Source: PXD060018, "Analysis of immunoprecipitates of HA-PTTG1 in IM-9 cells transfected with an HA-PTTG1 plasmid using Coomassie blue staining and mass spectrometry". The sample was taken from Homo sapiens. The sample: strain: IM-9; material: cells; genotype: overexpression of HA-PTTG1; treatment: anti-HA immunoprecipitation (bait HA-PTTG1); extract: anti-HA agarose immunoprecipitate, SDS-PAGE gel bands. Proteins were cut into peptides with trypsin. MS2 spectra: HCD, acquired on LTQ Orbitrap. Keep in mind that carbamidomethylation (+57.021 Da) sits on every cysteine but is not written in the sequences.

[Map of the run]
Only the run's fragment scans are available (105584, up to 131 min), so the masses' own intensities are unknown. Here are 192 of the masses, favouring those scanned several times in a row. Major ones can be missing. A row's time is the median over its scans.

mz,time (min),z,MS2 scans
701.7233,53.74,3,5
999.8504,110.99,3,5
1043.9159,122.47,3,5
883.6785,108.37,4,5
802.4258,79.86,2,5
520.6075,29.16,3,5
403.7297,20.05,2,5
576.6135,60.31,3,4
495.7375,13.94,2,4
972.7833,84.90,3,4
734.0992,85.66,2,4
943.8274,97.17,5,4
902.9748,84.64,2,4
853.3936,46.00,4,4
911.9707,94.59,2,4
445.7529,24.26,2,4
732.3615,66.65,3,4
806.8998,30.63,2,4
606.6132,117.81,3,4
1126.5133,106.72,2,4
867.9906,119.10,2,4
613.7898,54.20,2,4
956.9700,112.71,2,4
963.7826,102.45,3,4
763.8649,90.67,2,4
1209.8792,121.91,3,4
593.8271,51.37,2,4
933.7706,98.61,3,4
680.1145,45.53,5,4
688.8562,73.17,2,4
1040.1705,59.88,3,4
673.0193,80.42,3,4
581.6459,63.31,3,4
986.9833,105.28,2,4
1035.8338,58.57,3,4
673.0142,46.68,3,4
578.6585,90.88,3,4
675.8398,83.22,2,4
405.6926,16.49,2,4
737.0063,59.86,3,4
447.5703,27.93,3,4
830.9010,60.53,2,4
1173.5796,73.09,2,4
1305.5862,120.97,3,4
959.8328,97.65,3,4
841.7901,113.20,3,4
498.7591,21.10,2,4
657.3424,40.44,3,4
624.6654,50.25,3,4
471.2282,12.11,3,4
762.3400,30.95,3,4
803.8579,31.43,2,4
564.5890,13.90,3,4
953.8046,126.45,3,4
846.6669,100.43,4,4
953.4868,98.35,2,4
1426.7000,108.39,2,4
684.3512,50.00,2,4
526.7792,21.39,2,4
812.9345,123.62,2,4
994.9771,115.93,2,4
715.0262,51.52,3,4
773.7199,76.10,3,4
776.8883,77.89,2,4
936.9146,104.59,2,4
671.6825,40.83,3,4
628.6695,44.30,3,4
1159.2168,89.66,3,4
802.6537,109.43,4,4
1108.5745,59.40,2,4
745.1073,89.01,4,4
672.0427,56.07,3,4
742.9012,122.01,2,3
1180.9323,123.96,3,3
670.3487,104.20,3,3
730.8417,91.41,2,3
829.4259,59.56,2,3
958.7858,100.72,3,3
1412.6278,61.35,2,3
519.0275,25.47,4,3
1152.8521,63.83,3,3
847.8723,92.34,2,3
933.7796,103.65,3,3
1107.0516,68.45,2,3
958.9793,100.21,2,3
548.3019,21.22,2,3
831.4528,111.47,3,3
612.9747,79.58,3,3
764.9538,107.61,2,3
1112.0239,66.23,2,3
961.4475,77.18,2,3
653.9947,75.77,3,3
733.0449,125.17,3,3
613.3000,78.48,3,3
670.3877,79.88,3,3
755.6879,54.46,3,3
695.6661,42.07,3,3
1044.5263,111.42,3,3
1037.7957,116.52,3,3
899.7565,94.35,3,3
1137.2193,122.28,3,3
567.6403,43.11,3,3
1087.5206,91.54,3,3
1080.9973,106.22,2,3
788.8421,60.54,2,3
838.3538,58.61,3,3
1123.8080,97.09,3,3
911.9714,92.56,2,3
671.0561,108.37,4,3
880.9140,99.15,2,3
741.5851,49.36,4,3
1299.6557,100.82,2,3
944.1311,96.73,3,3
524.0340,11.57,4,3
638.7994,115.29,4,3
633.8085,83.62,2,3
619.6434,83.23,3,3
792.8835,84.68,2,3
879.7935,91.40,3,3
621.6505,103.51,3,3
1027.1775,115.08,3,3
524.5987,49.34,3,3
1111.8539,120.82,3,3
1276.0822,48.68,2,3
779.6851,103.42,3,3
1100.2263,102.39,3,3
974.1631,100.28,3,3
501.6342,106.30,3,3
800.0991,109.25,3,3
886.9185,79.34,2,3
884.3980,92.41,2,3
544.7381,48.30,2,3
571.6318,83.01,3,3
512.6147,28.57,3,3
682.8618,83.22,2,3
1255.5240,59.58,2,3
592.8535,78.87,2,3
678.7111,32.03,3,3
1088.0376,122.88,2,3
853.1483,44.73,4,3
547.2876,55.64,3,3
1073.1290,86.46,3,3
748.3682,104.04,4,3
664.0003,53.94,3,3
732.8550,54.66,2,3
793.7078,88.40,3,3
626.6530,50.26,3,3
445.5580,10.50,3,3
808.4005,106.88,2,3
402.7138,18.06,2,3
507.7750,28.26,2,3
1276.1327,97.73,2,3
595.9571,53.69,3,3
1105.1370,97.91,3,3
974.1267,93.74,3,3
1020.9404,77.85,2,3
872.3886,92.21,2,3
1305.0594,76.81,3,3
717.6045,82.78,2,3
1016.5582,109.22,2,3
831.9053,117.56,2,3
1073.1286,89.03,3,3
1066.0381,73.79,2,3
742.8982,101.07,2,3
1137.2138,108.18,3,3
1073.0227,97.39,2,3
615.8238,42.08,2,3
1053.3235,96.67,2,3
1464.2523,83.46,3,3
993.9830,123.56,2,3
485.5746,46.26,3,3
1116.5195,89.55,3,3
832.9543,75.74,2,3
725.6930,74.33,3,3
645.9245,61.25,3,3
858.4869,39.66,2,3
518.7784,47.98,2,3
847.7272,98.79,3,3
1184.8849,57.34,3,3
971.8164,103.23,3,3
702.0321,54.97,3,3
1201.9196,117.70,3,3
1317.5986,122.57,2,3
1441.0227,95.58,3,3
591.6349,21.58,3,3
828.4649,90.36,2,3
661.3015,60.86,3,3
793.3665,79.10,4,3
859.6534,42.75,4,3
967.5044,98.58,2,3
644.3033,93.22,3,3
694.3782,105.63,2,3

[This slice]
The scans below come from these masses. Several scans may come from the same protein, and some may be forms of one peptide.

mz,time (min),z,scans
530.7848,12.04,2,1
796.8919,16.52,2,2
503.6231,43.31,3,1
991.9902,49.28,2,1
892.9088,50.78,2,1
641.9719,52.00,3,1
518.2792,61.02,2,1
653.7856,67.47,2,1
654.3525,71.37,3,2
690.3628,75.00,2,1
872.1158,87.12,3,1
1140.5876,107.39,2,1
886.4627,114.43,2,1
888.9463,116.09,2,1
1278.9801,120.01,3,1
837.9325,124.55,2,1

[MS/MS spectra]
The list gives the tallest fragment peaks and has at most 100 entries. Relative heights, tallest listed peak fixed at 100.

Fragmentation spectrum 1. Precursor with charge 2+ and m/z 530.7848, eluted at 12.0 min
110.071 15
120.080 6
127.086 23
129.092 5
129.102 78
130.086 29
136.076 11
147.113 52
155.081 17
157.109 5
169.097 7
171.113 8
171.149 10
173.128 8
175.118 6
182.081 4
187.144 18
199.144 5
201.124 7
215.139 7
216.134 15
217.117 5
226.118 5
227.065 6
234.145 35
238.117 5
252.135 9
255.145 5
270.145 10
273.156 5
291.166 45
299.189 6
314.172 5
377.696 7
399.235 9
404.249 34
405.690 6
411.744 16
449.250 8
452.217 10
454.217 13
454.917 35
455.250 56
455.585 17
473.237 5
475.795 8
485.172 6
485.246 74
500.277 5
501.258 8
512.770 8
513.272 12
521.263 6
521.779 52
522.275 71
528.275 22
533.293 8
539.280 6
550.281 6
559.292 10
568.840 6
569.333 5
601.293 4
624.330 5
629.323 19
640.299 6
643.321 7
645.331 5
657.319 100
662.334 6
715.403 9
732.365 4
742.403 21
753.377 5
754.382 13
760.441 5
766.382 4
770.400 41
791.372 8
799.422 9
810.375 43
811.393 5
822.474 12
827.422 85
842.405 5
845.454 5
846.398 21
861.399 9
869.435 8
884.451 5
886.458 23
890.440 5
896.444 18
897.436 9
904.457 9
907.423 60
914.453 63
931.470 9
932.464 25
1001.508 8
Proposed peptides:
#1 RIEEELGSK - very high
Source protein: Alpha-enolase (ENO1, P06733)
Peak annotations:
129.102: y1-H2O
130.086: y1-NH3
147.113: y1
171.113: int(LG)
216.134: y2-H2O
217.117: y2-NH3
234.145: y2
273.156: y3-H2O
291.166: y3
399.235: b3
404.249: y4
500.277: a4
521.779: p-H2O²⁺
522.275: p-NH3²⁺
528.275: b4
533.293: y5
629.323: a5
640.299: b5-NH3
657.319: b5
662.334: y6
742.403: a6
753.377: b6-NH3
770.400: b6
791.372: y7
827.422: b7
886.458: y8-H2O
896.444: b8-H2O
897.436: b8-NH3
904.457: y8
914.453: b8

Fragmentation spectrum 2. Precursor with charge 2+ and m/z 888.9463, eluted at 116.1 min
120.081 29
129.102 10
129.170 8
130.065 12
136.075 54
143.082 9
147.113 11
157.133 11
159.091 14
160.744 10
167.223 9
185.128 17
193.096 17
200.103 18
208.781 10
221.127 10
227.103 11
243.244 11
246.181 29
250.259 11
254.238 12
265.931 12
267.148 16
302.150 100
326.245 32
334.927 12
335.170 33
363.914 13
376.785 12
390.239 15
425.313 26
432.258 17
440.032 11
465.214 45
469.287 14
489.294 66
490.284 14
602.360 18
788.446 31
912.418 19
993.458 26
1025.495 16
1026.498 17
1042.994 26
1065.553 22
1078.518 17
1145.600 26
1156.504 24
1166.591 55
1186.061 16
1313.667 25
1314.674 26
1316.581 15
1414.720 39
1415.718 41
Proposed peptides:
#1 AAGYTFTNYWIGWVK - high
Peak annotations:
120.081: imm F
129.102: y1-H2O
136.075: imm Y
143.082: b2
147.113: y1
159.091: imm W
200.103: b3
246.181: y2
432.258: y3
602.360: y5
788.446: y6
1065.553: y8
1166.591: y9
1313.667: y10
1314.674: y10 iso1
1414.720: y11
1415.718: y11 iso1

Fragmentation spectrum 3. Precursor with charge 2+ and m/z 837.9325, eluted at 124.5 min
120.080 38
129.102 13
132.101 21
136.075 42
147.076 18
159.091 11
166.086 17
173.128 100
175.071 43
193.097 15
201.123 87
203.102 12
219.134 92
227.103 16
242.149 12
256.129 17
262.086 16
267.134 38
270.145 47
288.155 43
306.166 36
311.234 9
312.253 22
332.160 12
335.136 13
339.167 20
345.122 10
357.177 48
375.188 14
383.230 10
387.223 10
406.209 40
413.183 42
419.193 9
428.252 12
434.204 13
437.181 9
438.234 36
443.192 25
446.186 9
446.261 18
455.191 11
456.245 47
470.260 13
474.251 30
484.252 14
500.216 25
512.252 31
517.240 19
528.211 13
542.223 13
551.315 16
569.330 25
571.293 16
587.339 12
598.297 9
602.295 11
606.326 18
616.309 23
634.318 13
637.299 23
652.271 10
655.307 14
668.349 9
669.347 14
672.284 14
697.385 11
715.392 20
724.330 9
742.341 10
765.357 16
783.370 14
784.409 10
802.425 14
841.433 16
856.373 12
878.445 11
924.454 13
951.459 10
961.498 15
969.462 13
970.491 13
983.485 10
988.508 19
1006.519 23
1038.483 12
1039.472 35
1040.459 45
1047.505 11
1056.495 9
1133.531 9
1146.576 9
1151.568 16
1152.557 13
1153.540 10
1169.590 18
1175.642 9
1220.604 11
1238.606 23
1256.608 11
Proposed peptides:
#1 TVSSVLQSGFYSLSSL - very high
Peak annotations:
120.080: imm F
132.101: y1
136.075: imm Y
147.076: int(SS-CO)
173.128: a2
175.071: int(SS)
201.123: b2
219.134: y2
242.149: int(LQ)
270.145: b3-H2O
288.155: b3
306.166: y3
357.177: b4-H2O
375.188: b4
387.223: int(SSVL)
428.252: int(SVLQ)
446.261: a5
455.191: int(SGFY)
456.245: b5-H2O
474.251: b5
569.330: b6-H2O
587.339: b6
669.347: y6
697.385: b7-H2O
715.392: b7
784.409: b8-H2O
802.425: b8
841.433: b9-H2O
988.508: b10-H2O
1006.519: b10
1151.568: b11-H2O
1152.557: b11-NH3
1169.590: b11
1238.606: b12-H2O
1256.608: b12

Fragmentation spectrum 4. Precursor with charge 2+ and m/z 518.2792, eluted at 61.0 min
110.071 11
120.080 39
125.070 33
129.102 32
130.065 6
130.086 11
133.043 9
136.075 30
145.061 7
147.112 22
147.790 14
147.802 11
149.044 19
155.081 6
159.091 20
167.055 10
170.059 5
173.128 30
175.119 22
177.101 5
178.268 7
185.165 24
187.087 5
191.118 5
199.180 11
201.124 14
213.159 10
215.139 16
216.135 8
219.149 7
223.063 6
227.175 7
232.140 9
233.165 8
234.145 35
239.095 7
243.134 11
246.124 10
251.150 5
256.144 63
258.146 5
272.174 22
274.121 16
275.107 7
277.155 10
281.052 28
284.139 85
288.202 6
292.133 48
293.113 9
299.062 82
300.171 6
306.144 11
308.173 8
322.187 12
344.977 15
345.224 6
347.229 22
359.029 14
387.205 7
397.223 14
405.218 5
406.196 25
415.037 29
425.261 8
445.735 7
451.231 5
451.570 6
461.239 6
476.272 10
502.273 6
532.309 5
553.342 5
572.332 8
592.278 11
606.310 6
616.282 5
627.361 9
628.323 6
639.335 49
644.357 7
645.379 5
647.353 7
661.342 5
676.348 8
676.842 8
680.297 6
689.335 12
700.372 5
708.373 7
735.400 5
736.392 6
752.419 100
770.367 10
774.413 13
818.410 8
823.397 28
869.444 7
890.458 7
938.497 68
Proposed peptides:
#1 PWIYEISK - very high
Peak annotations:
129.102: y1-H2O
130.086: y1-NH3
136.075: imm Y
147.112: y1
159.091: imm W
216.135: y2-H2O
234.145: y2
256.144: a2
284.139: b2
347.229: y3
397.223: b3
406.196: int(IYE)
461.239: y7-NH3²⁺
476.272: y4
592.278: int(WIYE)
639.335: y5
689.335: b5
752.419: y6
938.497: y7

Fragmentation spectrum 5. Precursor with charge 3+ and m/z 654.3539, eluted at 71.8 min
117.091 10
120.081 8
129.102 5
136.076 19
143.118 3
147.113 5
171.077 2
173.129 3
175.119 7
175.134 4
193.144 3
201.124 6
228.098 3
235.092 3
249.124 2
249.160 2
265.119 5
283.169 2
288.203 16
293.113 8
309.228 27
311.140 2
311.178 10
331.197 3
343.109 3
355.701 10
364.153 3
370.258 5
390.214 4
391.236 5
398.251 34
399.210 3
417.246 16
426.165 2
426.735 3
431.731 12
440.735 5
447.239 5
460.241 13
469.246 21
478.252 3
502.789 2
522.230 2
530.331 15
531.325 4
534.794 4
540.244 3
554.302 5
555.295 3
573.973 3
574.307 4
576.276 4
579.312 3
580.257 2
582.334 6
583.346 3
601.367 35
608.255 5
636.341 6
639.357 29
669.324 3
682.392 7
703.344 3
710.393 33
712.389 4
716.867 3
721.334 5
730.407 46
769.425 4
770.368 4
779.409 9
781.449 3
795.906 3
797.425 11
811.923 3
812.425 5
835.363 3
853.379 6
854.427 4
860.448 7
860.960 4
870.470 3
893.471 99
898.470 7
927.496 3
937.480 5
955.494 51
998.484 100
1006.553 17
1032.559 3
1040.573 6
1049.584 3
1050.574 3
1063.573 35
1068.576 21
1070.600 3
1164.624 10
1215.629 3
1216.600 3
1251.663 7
Proposed peptides:
#1 RAAVPSGASTGIYEALELR - very high
Source protein: Alpha-enolase (ENO1, P06733) (or a close relative)
Peak annotations:
136.076: imm Y
175.119: y1
265.119: int(YE-CO)
288.203: y2
293.113: int(YE)
311.178: b7-H2O²⁺
355.701: b8²⁺
364.153: int(YEA)
370.258: a4
390.214: b9-H2O²⁺
398.251: b4
399.210: b9²⁺
417.246: y3
440.735: b10-H2O²⁺
447.239: y7²⁺
469.246: b11-H2O²⁺
478.252: b11²⁺
530.331: y4
534.794: b12²⁺
574.307: y10-NH3²⁺
582.334: b6
601.367: y5
639.357: b7
710.393: b8
712.389: y6-H2O
730.407: y6
769.425: a9
779.409: b9-H2O
797.425: b9
893.471: y7
898.470: b10
927.496: a11
937.480: b11-H2O
955.494: b11
1006.553: y8
1050.574: b12-H2O
1063.573: y9
1068.576: b12
1164.624: y10
1251.663: y11

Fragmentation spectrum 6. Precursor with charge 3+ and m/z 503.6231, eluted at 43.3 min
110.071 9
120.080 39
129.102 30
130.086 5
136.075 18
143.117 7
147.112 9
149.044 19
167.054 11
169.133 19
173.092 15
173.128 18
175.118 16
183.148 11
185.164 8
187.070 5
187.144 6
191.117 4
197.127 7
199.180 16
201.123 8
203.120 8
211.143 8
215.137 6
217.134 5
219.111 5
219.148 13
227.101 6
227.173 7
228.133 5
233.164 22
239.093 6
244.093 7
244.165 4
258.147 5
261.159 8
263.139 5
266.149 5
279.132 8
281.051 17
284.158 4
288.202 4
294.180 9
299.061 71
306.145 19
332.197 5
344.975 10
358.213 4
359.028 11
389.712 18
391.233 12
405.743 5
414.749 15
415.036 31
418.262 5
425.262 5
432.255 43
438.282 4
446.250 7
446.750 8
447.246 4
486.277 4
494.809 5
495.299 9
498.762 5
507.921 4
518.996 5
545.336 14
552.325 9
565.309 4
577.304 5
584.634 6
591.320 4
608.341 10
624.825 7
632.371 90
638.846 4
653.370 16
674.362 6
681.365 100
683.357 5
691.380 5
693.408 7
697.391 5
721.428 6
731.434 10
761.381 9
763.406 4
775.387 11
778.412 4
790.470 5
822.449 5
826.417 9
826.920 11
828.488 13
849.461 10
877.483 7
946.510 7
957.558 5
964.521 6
Proposed peptides:
#1 RPLAGGEPVSLGSLR - very high
Source protein: Glutathione peroxidase 1 (GPX1, P07203)
Peak annotations:
175.118: y1
244.093: int(GGE)
266.149: int(PVS-H2O)
284.158: int(PVS)
288.202: y2
358.213: y3-NH3
389.712: b8²⁺
405.743: y8-H2O²⁺
414.749: y8²⁺
432.255: y4
438.282: b4
495.299: b5
545.336: y5
552.325: b6
632.371: y6
653.370: a7
681.365: b7
731.434: y7
761.381: b8-NH3
778.412: b8
828.488: y8
877.483: b9
946.510: b10-H2O
964.521: b10

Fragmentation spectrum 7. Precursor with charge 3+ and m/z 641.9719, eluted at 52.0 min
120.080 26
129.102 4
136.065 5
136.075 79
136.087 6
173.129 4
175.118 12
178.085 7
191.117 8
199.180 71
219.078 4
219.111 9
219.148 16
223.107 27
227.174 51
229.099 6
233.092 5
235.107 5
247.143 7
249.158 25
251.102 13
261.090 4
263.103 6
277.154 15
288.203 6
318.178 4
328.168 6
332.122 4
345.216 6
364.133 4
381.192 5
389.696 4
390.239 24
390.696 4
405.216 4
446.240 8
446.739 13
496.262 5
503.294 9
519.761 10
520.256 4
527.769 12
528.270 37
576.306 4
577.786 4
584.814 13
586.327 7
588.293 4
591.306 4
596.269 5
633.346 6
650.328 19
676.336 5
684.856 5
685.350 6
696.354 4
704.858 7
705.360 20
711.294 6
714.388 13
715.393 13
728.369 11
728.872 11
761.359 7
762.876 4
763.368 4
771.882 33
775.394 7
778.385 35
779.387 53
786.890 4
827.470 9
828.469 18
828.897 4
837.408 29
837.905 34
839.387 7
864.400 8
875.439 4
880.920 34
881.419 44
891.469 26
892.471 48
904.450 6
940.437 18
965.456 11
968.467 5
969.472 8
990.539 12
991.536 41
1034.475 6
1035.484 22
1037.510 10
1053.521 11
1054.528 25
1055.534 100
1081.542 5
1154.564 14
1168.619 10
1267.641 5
Proposed peptides:
#1 YSMSSTLTLTKDEYER - very high
Peak annotations:
136.075: imm Y
175.118: y1
223.107: a2
233.092: b2-H2O
251.102: b2
364.133: b3-H2O
577.786: y9²⁺
596.269: y4
676.336: y11-NH3²⁺
684.856: y11²⁺
711.294: y5
728.369: y12²⁺
728.872: y12²⁺ iso1
762.876: y13-H2O²⁺
763.368: y13-NH3²⁺
771.882: y13²⁺
828.897: y14-NH3²⁺
837.408: y14²⁺
837.905: y14²⁺ iso1
839.387: y6
880.920: y15²⁺
881.419: y15²⁺ iso1
940.437: y7
1053.521: y8
1154.564: y9
1267.641: y10

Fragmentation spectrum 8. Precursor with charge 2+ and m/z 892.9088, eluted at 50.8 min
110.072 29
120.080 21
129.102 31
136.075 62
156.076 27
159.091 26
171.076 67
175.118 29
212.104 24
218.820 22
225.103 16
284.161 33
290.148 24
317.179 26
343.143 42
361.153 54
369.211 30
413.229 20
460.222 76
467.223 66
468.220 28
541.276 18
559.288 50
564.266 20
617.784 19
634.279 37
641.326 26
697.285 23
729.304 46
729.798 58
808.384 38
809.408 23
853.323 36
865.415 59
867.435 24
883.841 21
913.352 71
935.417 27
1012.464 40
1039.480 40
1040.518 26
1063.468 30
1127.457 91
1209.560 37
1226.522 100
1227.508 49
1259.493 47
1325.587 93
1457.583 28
Proposed peptides:
#1 VTCVVVDVSEDDPDVH - high
Peak annotations:
110.072: imm H
156.076: y1
343.143: b3-H2O
361.153: b3
460.222: b4
467.223: y4
541.276: b5-H2O
559.288: b5
697.285: y6
913.352: y8
1127.457: y10
1226.522: y11
1325.587: y12

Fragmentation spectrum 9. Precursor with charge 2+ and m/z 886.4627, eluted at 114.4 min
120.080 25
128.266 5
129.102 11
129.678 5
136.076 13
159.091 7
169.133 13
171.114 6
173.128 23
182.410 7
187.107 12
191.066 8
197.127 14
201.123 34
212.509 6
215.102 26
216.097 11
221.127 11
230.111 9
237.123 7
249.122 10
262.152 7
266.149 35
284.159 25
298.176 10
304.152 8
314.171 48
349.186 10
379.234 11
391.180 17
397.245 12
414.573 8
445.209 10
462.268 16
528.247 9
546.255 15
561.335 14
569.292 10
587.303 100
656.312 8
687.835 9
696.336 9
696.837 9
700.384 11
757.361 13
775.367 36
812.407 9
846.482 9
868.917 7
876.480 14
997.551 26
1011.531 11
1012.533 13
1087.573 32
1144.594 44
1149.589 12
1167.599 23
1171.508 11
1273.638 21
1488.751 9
Proposed peptides:
#1 DVVMTQTPLSLPVSLGD - very high
Peak annotations:
187.107: a2
191.066: y2
215.102: b2
266.149: int(PVS-H2O)
284.159: int(PVS)
298.176: int(PLS)
304.152: y3
314.171: b3
391.180: y4
397.245: int(SLPV)
445.209: b4
528.247: b5-H2O
546.255: b5
569.292: y6-H2O
587.303: y6
656.312: b6-H2O
700.384: y7
757.361: b7-H2O
775.367: b7
997.551: y10
1167.599: b11-H2O

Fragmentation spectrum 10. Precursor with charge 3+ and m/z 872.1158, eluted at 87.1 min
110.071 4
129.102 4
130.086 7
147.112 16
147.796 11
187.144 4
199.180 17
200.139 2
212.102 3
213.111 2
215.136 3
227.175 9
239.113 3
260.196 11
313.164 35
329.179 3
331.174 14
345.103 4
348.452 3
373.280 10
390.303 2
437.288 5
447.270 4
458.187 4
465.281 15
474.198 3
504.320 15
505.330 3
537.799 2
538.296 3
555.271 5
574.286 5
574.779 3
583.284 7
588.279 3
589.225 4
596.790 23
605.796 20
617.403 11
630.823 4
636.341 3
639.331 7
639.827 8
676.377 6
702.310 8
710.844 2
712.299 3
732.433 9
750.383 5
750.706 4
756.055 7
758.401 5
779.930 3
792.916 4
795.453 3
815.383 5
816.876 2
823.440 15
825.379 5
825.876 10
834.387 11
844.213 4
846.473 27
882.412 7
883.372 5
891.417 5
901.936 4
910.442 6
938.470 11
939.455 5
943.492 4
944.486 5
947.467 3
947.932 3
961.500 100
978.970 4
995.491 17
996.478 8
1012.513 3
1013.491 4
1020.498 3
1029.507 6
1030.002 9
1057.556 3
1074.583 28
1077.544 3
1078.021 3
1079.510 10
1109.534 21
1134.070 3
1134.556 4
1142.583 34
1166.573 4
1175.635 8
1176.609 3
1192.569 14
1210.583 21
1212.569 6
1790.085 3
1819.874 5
Proposed peptides:
#1 MRPGGERPVEGGACNGRSELELLK isolated at M+2 - moderate
Source protein: Xaa-Arg dipeptidase (PM20D2, Q8IYS1), if the peptide is right
Peak annotations:
129.102: y1-H2O
130.086: y1-NH3
147.112: y1
187.144: y3²⁺
260.196: y2
373.280: y3
574.779: b11-H2O²⁺
882.412: b17-H2O²⁺
891.417: b17²⁺
1077.544: y20-NH3²⁺
1166.573: b11

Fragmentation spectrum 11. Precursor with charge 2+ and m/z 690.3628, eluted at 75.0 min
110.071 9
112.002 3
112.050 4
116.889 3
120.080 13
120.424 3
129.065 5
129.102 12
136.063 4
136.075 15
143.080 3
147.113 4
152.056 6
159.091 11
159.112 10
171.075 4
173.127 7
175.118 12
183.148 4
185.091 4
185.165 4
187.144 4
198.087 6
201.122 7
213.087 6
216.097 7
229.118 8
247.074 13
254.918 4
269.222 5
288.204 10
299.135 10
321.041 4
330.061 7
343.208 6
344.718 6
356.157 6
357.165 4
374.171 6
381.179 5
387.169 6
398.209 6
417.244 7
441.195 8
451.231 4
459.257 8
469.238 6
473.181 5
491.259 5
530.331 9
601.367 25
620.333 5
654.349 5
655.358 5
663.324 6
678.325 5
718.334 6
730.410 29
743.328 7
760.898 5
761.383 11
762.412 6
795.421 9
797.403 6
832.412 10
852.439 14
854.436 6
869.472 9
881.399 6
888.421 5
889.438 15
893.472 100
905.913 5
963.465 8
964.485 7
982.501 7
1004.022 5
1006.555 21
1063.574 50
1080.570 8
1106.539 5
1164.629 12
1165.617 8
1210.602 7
Relative to scan 5, this peptide measures about 581.33 Da lighter. Recurring here: that scan's y3, y4, y5, y6, y7, y8, y9 and y10. Moved by the same mass: scan 5's b8 to 129.065 (b2 here), b9 to 216.097 (b3 here), b11 to 374.171 (b5 here).
Proposed peptides:
#1 GASTGIYEALELR - very high
Source protein: Alpha-enolase (ENO1, P06733) (or a close relative)
Peak annotations:
129.065: b2
136.075: imm Y
175.118: y1
198.087: b3-H2O
216.097: b3
288.204: y2
299.135: b4-H2O
356.157: b5-H2O
374.171: b5
417.244: y3
469.238: b6-H2O
530.331: y4
601.367: y5
730.410: y6
893.472: y7
963.465: b10
1006.555: y8
1063.574: y9
1164.629: y10

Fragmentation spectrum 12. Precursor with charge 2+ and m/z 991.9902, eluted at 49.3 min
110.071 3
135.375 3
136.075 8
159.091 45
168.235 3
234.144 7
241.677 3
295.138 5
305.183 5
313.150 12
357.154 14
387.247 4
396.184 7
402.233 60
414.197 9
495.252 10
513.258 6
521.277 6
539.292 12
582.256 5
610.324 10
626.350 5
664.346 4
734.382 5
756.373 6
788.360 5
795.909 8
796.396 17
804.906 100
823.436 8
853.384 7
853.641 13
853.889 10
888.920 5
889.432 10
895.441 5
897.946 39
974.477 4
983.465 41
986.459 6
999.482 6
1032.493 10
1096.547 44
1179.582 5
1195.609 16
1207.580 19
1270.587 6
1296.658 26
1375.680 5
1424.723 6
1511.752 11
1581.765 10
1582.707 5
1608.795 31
Proposed peptides:
#1 STWPSQTVICNVAHPASK - very high
Peak annotations:
110.071: imm H
159.091: imm W
234.144: y2
295.138: int(PSQ-H2O)
305.183: y3
313.150: int(PSQ)
357.154: b3-H2O
402.233: y4
414.197: int(PSQT)
521.277: y5-H2O
539.292: y5
610.324: y6
626.350: int(PSQTVI)
756.373: y14²⁺
788.360: b7
795.909: y15-H2O²⁺
796.396: y15-NH3²⁺
804.906: y15²⁺
823.436: y8
889.432: y16-NH3²⁺
897.946: y16²⁺
983.465: y9
1096.547: y10
1195.609: y11
1296.658: y12
1424.723: y13
1511.752: y14
1581.765: b14
1608.795: y15

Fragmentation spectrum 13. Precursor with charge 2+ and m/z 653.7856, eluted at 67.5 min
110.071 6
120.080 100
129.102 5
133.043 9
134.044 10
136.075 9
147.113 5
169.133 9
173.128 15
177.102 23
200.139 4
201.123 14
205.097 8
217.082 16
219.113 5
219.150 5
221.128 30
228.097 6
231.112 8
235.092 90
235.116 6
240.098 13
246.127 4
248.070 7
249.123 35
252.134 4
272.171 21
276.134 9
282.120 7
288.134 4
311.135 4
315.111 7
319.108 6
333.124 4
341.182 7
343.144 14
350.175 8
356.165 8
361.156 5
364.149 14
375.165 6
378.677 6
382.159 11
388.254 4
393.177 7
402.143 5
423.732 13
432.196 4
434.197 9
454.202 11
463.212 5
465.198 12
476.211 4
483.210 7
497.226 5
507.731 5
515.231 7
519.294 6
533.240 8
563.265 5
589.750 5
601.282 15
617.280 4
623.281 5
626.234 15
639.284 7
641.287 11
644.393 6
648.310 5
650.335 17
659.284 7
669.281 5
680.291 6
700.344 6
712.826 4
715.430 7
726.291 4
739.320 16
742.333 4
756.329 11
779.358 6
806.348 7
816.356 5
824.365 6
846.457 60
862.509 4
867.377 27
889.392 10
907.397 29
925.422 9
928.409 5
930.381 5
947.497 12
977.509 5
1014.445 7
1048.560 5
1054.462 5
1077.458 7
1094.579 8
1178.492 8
Proposed peptides:
#1 LSCATSGFTFTD - very high
Peak annotations:
120.080: imm F
133.043: imm C(cam)
134.044: y1
173.128: a2
201.123: b2
217.082: y2-H2O
235.092: y2
315.111: int(CAT-H2O)
319.108: int(SCA)
333.124: int(CAT)
343.144: b3-H2O
350.175: int(TFT)
361.156: b3
364.149: y3-H2O
382.159: y3
393.177: int(TSGF)
432.196: b4
465.198: y4-H2O
483.210: y4
515.231: b5-H2O
533.240: b5
659.284: b7-H2O
669.281: y6-H2O
756.329: y7-H2O
806.348: b8-H2O
824.365: b8
907.397: b9-H2O
925.422: b9
928.409: y9-H2O
1054.462: b10-H2O

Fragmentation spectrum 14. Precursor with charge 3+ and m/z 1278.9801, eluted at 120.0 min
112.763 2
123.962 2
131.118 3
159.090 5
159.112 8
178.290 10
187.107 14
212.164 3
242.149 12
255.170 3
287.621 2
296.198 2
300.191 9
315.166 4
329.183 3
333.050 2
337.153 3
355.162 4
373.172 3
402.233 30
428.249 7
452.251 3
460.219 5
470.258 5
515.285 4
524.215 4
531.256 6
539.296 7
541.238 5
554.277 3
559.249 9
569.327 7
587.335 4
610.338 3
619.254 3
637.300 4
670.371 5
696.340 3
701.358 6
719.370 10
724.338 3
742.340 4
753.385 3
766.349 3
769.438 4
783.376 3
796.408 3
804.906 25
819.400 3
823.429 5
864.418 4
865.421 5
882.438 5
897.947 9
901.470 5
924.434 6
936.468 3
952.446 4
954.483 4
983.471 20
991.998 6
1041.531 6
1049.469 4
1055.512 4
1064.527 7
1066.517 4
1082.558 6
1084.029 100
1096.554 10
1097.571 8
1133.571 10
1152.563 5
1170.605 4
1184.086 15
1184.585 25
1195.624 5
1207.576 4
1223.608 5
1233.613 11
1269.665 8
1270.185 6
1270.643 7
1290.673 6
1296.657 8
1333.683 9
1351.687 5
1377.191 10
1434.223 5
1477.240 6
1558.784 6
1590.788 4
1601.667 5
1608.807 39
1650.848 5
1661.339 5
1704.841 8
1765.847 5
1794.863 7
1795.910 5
Against scan 12, the neutral mass is about 1851.95 Da heavier. The peaks in common include scan 12's y8, y9, y10, y11, y12, y15, y15²⁺ and y16²⁺.
Proposed peptides:
#1 SVLQSGFYSLSSLVTVPSSTWPSQTVICNVAHPASK - very high
Peak annotations:
159.090: imm W
159.112: a2
187.107: b2
242.149: int(LQ)
300.191: b3
329.183: int(LQS)
373.172: int(PSST)
402.233: y4
428.249: b4
515.285: b5
539.296: y5
559.249: int(PSSTW)
610.338: y6
701.358: b7-H2O
719.370: b7
796.408: y15-NH3²⁺
804.906: y15²⁺
823.429: y8
864.418: b8-H2O
865.421: b8-NH3
882.438: b8
897.947: y16²⁺
952.446: b9-NH3
983.471: y9
991.998: y18²⁺
1064.527: b10-H2O
1082.558: b10
1084.029: y20²⁺
1096.554: y10
1133.571: y21²⁺
1152.563: b11-NH3
1184.086: y22²⁺
1184.585: y22²⁺ iso1
1195.624: y11
1233.613: y23²⁺
1296.657: y12
1333.683: y25²⁺
1351.687: b13-H2O
1377.191: y26²⁺
1477.240: y28²⁺
1558.784: y29²⁺
1590.788: y15-H2O
1608.807: y15
1650.848: b16-H2O
1794.863: y16

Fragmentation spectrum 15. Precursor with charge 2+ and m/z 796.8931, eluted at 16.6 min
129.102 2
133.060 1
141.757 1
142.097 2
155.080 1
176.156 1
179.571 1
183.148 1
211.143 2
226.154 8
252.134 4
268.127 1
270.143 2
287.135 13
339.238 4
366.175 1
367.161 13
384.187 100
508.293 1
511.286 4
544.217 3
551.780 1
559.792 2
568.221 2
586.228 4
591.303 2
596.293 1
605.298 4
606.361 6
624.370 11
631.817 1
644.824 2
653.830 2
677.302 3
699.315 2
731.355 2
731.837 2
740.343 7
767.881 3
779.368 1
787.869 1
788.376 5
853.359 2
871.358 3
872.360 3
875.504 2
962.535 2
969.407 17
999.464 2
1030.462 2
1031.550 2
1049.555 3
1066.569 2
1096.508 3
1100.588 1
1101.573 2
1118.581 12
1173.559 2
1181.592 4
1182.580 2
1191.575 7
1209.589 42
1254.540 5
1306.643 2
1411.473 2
Proposed peptides:
#1 IPKPSTPPGSSCPPGN - very high
Peak annotations:
133.060: y1
155.080: int(PG)
183.148: a2
211.143: b2
226.154: int(PK)
252.134: int(PPG)
287.135: y3
339.238: b3
366.175: y4-H2O
367.161: y4-NH3
384.187: y4
511.286: int(PKPST)
544.217: y5
586.228: int(PPGSSC)
596.293: b12-H2O²⁺
605.298: b12²⁺
606.361: b6-H2O
624.370: b6
644.824: b13-H2O²⁺
653.830: b13²⁺
731.837: y15-NH3²⁺
740.343: y15²⁺
788.376: p-NH3²⁺
872.360: y9
875.504: b9
962.535: b10
969.407: y10
1031.550: b11-H2O
1049.555: b11
1181.592: a12
1191.575: b12-H2O
1209.589: b12
1254.540: y13
1306.643: b13

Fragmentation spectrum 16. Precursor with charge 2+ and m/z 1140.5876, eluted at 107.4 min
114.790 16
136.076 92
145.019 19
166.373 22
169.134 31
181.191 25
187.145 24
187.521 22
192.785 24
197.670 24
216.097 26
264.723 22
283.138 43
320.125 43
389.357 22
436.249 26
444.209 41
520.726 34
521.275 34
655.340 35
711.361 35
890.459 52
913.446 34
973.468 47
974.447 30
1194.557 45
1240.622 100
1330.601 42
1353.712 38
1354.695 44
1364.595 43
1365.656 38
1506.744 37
Proposed peptides: unassigned

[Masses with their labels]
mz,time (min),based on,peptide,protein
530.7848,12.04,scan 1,RIEEELGSK,ENO1
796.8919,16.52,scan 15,IPKPSTPPGSSCPPGN,-
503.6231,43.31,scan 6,RPLAGGEPVSLGSLR,GPX1
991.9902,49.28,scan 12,STWPSQTVICNVAHPASK,-
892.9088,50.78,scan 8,VTCVVVDVSEDDPDVH,-
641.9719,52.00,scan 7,YSMSSTLTLTKDEYER,-
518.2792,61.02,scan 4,PWIYEISK,-
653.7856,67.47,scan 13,LSCATSGFTFTD,-
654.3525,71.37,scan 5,RAAVPSGASTGIYEALELR,ENO1 (or a close relative)
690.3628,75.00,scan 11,GASTGIYEALELR,ENO1 (or a close relative)
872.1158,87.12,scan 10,MRPGGERPVEGGACNGRSELELLK isolated at M+2 (uncertain),"PM20D2, if the peptide is right"
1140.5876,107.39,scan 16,not assigned,-
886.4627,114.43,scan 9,DVVMTQTPLSLPVSLGD,-
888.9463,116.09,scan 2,AAGYTFTNYWIGWVK,-
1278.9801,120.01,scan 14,SVLQSGFYSLSSLVTVPSSTWPSQTVICNVAHPASK,-
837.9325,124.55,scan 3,TVSSVLQSGFYSLSSL,-

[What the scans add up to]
- Scans 1, 5 and 11: 3 peptides of Alpha-enolase (ENO1, P06733). These scans cover residues 32-50 and 412-420 of its 434 residues. 2 of the peptides could also come from a close relative.